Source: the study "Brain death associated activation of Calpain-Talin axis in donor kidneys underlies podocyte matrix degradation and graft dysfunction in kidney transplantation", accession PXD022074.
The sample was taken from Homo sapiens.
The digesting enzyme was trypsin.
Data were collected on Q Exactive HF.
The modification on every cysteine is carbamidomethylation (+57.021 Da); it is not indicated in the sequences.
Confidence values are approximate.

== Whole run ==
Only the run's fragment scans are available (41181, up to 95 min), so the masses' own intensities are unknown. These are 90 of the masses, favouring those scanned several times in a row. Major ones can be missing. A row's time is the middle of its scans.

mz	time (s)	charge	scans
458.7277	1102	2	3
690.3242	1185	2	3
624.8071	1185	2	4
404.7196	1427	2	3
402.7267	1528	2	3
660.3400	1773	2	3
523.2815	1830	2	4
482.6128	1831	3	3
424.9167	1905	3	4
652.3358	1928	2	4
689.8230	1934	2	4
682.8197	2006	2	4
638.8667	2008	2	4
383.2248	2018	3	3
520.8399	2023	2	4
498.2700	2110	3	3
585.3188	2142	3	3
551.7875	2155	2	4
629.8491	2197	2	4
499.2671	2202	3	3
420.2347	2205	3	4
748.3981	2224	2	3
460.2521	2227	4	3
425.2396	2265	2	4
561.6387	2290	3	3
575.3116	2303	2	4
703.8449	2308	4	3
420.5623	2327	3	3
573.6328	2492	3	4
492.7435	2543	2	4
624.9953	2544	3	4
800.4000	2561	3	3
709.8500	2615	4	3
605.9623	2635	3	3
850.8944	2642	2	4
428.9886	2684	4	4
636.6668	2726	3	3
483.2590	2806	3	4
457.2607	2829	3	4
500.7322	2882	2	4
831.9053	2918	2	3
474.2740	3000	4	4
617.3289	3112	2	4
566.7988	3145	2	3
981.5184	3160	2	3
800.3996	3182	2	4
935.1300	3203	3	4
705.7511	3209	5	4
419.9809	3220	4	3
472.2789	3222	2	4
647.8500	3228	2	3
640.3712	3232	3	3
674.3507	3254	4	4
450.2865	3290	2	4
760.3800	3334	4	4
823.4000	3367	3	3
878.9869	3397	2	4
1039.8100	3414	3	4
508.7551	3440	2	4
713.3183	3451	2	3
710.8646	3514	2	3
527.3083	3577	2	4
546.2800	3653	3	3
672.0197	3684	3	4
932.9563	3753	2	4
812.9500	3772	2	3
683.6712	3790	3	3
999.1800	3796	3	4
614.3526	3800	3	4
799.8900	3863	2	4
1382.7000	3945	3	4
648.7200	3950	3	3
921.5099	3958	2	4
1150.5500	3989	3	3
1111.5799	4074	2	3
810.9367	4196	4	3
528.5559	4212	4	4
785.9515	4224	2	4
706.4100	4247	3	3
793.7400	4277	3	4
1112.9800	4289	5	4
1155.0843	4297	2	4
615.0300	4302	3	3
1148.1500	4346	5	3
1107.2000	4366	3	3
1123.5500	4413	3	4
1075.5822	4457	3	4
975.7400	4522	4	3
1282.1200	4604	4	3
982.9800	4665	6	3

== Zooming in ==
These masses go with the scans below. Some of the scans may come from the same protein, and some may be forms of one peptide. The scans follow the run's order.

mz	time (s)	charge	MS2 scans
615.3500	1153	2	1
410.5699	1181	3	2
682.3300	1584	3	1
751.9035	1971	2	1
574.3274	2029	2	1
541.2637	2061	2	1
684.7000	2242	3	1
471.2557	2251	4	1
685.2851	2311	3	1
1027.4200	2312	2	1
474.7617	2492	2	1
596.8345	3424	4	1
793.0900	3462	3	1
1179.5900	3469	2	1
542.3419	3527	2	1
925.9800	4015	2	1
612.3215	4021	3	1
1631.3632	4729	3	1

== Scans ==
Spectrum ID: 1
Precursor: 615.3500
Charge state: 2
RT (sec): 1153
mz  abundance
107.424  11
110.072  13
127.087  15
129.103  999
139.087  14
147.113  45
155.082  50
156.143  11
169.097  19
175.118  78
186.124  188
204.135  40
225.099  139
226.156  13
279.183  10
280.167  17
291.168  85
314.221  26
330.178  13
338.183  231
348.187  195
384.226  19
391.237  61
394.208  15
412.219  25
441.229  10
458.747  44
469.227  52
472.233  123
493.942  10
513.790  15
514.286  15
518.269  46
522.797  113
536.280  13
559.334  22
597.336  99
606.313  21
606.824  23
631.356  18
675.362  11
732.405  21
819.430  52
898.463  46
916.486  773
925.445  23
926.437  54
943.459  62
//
Proposed peptides:
1. GKKPSTLGANTR [99%]
Fragment ions:
916.486 y9
186.124 b2
522.797 y10++
175.118 y1
819.430 y8
518.269 y5
898.463 y9-H2O
458.747 y9++
314.221 b3
732.405 y7
169.097 b2-NH3
631.356 y6
514.286 y10-NH3++
513.790 y10-H2O++

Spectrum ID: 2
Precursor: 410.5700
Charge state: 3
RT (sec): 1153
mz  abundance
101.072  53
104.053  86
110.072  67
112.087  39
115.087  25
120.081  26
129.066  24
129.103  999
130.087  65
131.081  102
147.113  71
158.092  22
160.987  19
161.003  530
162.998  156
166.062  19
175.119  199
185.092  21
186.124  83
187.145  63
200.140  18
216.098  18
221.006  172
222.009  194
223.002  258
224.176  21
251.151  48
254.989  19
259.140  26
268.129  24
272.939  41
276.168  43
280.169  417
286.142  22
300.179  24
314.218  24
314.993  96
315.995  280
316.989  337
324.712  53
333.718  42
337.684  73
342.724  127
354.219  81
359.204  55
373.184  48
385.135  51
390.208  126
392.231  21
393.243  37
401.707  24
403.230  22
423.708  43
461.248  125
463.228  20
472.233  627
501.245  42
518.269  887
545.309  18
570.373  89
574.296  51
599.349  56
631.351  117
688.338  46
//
The same neutral mass as scan 1, at another charge and at about the same time. Recurring here: that scan's b2, b3, y1, y5 and y6.
Proposed peptides:
1. GKKPSTLGANTR [99%]
Fragment ions:
518.269 y5
175.119 y1
390.208 y3
461.248 y4
631.351 y6
186.124 b2
599.349 b6
373.184 y3-NH3
276.168 y2
501.245 y5-NH3
112.087 imm. R-NH3
259.140 y2-NH3
314.218 b3
268.129 PST-H2O internal
300.179 b6++
401.707 y8-NH3++
158.092 y1-NH3
286.142 PST internal

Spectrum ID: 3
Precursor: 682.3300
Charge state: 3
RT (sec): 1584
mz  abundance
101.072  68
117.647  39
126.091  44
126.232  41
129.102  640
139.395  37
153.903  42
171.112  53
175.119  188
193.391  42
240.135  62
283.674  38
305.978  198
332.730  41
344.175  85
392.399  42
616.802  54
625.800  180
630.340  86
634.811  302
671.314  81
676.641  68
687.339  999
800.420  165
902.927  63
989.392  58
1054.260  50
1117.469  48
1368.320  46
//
Proposed peptides: unidentified

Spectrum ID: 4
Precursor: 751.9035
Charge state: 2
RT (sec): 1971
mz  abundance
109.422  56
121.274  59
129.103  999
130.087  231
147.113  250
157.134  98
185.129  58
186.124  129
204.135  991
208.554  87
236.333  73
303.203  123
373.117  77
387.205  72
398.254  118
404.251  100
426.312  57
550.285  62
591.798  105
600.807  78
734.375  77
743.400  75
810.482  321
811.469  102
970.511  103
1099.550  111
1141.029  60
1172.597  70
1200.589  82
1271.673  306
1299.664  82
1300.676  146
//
Proposed peptides:
1. ALGRPTTLCETVGK [99%]
Fragment ions:
129.103 y1-H2O
204.135 y2
810.482 b8
1271.673 a12
147.113 y1
130.087 y1-NH3
1300.676 y12-H2O
186.124 y2-H2O
303.203 y3
398.254 b4
1099.550 b10
591.798 b11-H2O++
970.511 b9
404.251 y4
157.134 a2
1200.589 b11
1299.664 b12
600.807 b11++
743.400 precursor-NH3++
550.285 b10++
185.129 b2

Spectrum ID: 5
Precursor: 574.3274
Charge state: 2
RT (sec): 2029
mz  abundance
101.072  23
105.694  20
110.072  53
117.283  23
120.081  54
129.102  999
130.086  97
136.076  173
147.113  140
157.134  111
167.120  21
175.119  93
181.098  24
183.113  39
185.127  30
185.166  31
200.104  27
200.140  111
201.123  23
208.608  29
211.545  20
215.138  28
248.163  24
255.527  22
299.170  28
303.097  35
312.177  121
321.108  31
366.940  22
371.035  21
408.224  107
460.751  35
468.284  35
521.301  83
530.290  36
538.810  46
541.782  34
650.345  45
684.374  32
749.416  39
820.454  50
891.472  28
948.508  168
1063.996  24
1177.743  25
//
Proposed peptides:
1. AKGAAVEINFK [99%]
Fragment ions:
129.102 y1-H2O
948.508 y9
147.113 y1
200.140 b2
408.224 y3
130.086 y1-NH3
521.301 y4
120.081 imm. F
820.454 y7
538.810 y10++
650.345 y5
183.113 b2-NH3
749.416 y6
530.290 y10-NH3++
299.170 GAAV internal
200.104 GAA internal

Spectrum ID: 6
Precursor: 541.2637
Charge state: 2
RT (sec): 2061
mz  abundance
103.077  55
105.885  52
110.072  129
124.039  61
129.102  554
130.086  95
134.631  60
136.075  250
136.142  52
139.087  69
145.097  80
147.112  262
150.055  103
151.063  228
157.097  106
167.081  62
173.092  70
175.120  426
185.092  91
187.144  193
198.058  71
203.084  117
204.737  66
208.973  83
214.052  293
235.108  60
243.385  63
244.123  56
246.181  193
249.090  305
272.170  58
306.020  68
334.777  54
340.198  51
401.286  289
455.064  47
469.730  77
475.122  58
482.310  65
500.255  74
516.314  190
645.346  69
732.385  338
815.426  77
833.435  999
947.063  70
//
Proposed peptides:
1. TM[Oxidation]TSEDLLR [99%]
Fragment ions:
833.435 y7
175.120 y1
732.385 y6
249.090 b2
401.286 y3
516.314 y4
185.092 b2-CH4SO
815.426 y7-H2O
645.346 y5

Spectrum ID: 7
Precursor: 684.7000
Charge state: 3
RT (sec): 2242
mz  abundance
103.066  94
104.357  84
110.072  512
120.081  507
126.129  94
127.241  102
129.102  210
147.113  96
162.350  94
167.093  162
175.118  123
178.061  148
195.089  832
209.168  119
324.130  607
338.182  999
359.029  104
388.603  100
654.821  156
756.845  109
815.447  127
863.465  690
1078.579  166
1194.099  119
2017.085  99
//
Proposed peptides:
1. GHEVTVLTHSKPSLIDYR [90%]
Fragment ions:
338.182 y2
195.089 b2
863.465 y7
324.130 b3
110.072 imm. H
1078.579 y9
167.093 a2
815.447 y14++
175.118 y1

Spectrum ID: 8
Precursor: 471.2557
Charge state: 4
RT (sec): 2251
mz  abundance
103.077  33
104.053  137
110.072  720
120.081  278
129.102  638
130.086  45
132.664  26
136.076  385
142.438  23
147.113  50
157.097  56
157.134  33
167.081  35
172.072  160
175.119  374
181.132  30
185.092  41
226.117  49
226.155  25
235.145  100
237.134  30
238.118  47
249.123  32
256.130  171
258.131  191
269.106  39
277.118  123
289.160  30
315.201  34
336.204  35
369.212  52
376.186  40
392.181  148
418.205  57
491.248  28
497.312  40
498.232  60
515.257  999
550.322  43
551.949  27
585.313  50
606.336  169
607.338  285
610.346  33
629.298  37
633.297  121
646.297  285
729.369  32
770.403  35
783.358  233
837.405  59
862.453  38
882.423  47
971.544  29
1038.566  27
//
Proposed peptides:
1. KPSALKFEVVHMPQDR [99%]
Fragment ions:
515.257 y4
110.072 imm. H
175.119 y1
646.297 y5
120.081 imm. F
783.358 y6
258.131 y4++
256.130 PSA internal
392.181 y6++
104.053 imm. M
277.118 FE internal
498.232 y4-NH3
418.205 y3
157.097 b3++
369.212 PSAL internal
585.313 y15+++
226.117 PQ internal
882.423 y7
238.118 PSA-H2O internal
550.322 b10++
185.092 PS internal
376.186 FEV internal
497.312 b5
269.106 HM internal
629.298 y10++
167.081 PS-H2O internal
336.204 VVH internal
610.346 b11-NH3++
249.123 y4-H2O++
237.134 VH internal
491.248 y8++
226.155 b2

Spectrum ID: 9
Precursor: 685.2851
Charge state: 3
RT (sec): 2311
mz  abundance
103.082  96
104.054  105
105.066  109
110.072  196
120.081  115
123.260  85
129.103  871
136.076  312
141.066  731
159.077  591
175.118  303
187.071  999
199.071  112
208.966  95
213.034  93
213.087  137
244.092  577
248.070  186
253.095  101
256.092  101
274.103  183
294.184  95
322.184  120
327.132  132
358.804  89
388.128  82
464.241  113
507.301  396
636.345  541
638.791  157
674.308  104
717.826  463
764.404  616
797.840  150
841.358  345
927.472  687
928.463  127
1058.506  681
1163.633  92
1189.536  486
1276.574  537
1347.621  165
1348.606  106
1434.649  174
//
Proposed peptides:
1. ADGESCSASMMYQEGKFR [99%]
Fragment ions:
187.071 b2
927.472 y7
1058.506 y8
764.404 y6
159.077 a2
244.092 b3
636.345 y5
1276.574 y10
1189.536 y9
717.826 y12++
507.301 y4
841.358 y14++
136.076 imm. Y
175.118 y1
248.070 SC internal
274.103 GES internal
1434.649 y12
1347.621 y11
638.791 y10++
797.840 y13++
322.184 y2
120.081 imm. F
464.241 y7++
104.054 imm. M
674.308 y11++
256.092 GES-H2O internal

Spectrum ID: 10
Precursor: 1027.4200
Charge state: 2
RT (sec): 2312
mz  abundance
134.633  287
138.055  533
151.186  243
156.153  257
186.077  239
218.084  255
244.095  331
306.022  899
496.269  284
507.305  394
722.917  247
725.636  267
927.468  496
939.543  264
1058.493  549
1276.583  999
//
Same neutral mass as scan 9, in a different charge state and at about the same time. Shared peaks include scan 9's b3, y4, y7 and y10.
Proposed peptides:
1. ADGESCSASMMYQEGKFR [90%]
Fragment ions:
1276.583 y10
927.468 y7
507.305 y4
244.095 b3

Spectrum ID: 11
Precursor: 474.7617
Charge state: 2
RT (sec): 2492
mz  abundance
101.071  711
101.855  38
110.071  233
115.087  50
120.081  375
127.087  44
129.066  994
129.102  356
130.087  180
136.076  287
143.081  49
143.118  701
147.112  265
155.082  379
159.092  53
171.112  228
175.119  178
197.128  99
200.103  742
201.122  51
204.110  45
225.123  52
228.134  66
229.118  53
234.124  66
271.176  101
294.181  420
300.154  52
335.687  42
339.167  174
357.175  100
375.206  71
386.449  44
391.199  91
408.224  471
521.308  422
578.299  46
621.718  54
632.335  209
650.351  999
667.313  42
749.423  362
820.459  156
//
Against scan 5, this peptide measures about 199.13 Da lighter. The peaks in common include that scan's y1, y3, y4, y5, y6 and y7.
Proposed peptides:
1. GAAVEINFK [99%]
Fragment ions:
650.351 y5
129.066 b2
200.103 b3
101.071 a2
143.118 AV-CO internal
408.224 y3
521.308 y4
294.181 y2
120.081 imm. F
749.423 y6
129.102 y1-H2O
147.112 y1
171.112 AV internal
632.335 y5-H2O
130.087 y1-NH3
339.167 EIN-H2O internal
820.459 y7
357.175 EIN internal
391.199 y3-NH3
375.206 INF internal
228.134 IN internal
229.118 VE internal
300.154 AVE internal
201.122 VE-CO internal
115.087 AA-CO internal
143.081 AA internal

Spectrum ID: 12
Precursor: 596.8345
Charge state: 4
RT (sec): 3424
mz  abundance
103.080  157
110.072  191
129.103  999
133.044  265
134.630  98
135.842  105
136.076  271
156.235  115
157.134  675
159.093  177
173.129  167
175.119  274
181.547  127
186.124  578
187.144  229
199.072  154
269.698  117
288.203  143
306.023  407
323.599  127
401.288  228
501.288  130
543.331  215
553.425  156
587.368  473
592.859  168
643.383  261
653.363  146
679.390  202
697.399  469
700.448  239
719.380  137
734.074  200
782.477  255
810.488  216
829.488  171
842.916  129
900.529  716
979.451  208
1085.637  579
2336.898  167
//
Proposed peptides:
1. ALGRPTTLCETVGKAEIWLIR [99%]
Fragment ions:
900.529 y7
157.134 a2
1085.637 y9
186.124 GK internal
587.368 y4
697.399 b7
175.119 y1
133.044 imm. C(cam)
643.383 y11++
700.448 y5
401.288 y3
810.488 b8
543.331 y9++
679.390 b7-H2O
734.074 y19+++
159.093 imm. W
829.488 y6
592.859 y10++
288.203 y2

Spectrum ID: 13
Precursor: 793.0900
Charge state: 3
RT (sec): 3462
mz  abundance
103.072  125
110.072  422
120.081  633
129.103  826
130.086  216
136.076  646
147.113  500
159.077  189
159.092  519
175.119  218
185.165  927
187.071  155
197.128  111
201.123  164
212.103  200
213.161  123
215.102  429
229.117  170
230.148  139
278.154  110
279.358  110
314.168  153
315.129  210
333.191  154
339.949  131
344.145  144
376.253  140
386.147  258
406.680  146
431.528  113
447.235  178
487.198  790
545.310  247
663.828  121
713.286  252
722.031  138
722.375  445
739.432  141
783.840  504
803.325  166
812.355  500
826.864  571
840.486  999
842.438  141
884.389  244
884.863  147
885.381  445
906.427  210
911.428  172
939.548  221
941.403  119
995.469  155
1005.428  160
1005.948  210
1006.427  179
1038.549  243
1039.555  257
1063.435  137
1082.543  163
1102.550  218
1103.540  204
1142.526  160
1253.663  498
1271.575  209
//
Proposed peptides: unidentified

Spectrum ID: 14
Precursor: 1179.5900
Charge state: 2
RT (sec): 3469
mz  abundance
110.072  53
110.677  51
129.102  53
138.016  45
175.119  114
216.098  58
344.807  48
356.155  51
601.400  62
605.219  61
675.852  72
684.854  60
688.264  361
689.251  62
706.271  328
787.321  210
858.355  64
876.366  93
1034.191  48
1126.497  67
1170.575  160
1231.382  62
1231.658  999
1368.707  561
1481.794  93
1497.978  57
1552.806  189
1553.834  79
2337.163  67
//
Proposed peptides: not identified

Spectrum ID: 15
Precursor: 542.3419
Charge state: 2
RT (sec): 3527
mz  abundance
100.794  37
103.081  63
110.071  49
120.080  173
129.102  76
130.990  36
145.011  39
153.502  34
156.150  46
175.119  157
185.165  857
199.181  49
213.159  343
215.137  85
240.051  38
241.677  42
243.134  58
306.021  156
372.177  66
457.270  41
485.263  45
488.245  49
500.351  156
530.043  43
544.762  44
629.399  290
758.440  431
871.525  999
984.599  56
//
Proposed peptides:
1. VILEELIVR [99%]
Fragment ions:
871.525 y7
185.165 a2
758.440 y6
213.159 b2
629.399 y5
175.119 y1
500.351 y4
215.137 LE-CO internal
372.177 LEE internal
243.134 LE internal
984.599 y8
485.263 ILEE internal

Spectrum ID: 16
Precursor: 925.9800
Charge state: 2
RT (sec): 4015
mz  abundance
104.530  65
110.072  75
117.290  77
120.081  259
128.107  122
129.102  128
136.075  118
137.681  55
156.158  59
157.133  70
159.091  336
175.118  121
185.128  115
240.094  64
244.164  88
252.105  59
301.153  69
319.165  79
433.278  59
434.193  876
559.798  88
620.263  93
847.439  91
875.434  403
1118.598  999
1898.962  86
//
Proposed peptides:
1. [Acetyl]-LYDWIPQNDLLGHPK [35%]
Fragment ions:
1118.598 y10
434.193 b3
159.091 imm. W
129.102 y1-H2O
128.107 a1
136.075 imm. Y
620.263 b4
559.798 y10++
244.164 y2
319.165 b2
110.072 imm. H
301.153 b2-H2O

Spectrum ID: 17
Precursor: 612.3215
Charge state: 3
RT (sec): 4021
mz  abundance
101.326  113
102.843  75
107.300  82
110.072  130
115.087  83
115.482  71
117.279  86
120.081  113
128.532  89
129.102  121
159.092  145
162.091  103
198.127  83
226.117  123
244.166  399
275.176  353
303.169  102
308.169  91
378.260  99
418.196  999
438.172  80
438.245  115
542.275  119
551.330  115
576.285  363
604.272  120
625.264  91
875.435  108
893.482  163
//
Proposed peptides:
1. [Delta:H(2)C(2)]-LYDWIPQNDLLGHPK [90%]
Fragment ions:
418.196 b3
244.166 y2
275.176 a2
893.482 y8
159.092 imm. W
110.072 imm. H
226.117 PQ internal
129.102 y1-H2O
604.272 b4
551.330 y5
438.245 y4
303.169 b2
308.169 LGH internal

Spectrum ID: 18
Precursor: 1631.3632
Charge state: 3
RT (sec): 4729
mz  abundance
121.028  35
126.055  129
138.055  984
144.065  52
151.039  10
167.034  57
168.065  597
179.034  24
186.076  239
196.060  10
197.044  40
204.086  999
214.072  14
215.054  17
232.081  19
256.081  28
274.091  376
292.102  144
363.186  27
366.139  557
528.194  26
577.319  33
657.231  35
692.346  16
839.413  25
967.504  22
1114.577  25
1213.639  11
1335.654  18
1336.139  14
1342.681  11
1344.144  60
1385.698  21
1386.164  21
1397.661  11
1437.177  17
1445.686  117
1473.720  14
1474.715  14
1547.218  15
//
Proposed peptides:
1. LGACN[Glycan:HexNAc4Hex5NeuAc2]DTLQQLMEVFKFDTISEK [90%]
Fragment ions:
204.086 HexNAc oxonium
138.055 HexNAc fragment oxonium
168.065 HexNAc-2H2O oxonium
366.139 HexHexNAc oxonium
274.091 NeuAc-H2O oxonium
186.076 HexNAc-H2O oxonium
292.102 NeuAc oxonium
1445.686 Y1++
1344.144 Y0++
144.065 HexNAc fragment oxonium
657.231 HexHexNAcNeuAc oxonium
577.319 y5
363.186 y3
528.194 Hex2HexNAc oxonium
1114.577 y9
839.413 y7
967.504 y8
692.346 y6
1547.218 Y2++
1474.715 y12 isotope
1473.720 y12
1213.639 y10
1342.681 y11

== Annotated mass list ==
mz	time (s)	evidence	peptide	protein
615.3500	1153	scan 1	GKKPSTLGANTR	UGT2A3
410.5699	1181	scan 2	GKKPSTLGANTR	UGT2A3
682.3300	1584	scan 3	not assigned	-
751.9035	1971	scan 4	ALGRPTTLCETVGK	UGT2A3
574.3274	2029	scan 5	AKGAAVEINFK	UGT2A3
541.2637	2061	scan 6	TM[Oxidation]TSEDLLR	UGT2A3
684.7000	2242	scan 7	GHEVTVLTHSKPSLIDYR	UGT2A3
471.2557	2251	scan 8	KPSALKFEVVHMPQDR	UGT2A3
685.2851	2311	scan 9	ADGESCSASMMYQEGKFR	SERPINC1
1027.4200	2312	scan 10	ADGESCSASMMYQEGKFR	SERPINC1
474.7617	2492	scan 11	GAAVEINFK	UGT2A3
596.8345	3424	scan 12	ALGRPTTLCETVGKAEIWLIR	UGT2A3
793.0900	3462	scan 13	not assigned	-
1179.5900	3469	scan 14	not assigned	-
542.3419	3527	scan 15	VILEELIVR	UGT2A3
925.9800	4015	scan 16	[Acetyl]-LYDWIPQNDLLGHPK (only a guess)	UGT2A3, if the peptide is right
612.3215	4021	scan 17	[Delta:H(2)C(2)]-LYDWIPQNDLLGHPK	UGT2A3
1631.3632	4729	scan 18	LGACN[Glycan:HexNAc4Hex5NeuAc2]DTLQQLMEVFKFDTISEK	SERPINC1

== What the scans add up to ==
- Scans 1, 2, 4, 5, 6, 7, 8, 11, 12, 15 and 17: 10 peptides of UDP-glucuronosyltransferase 2A3 (UGT2A3, Q6UWM9). These scans cover residues 41-83, 237-257, 339-365 and 406-425 of its 527 residues. Scan 16 may belong here too.
- Scans 9, 10 and 18: 2 peptides of Antithrombin-III (SERPINC1, P01008). These scans cover residues 124-146 and 274-291 of its 464 residues.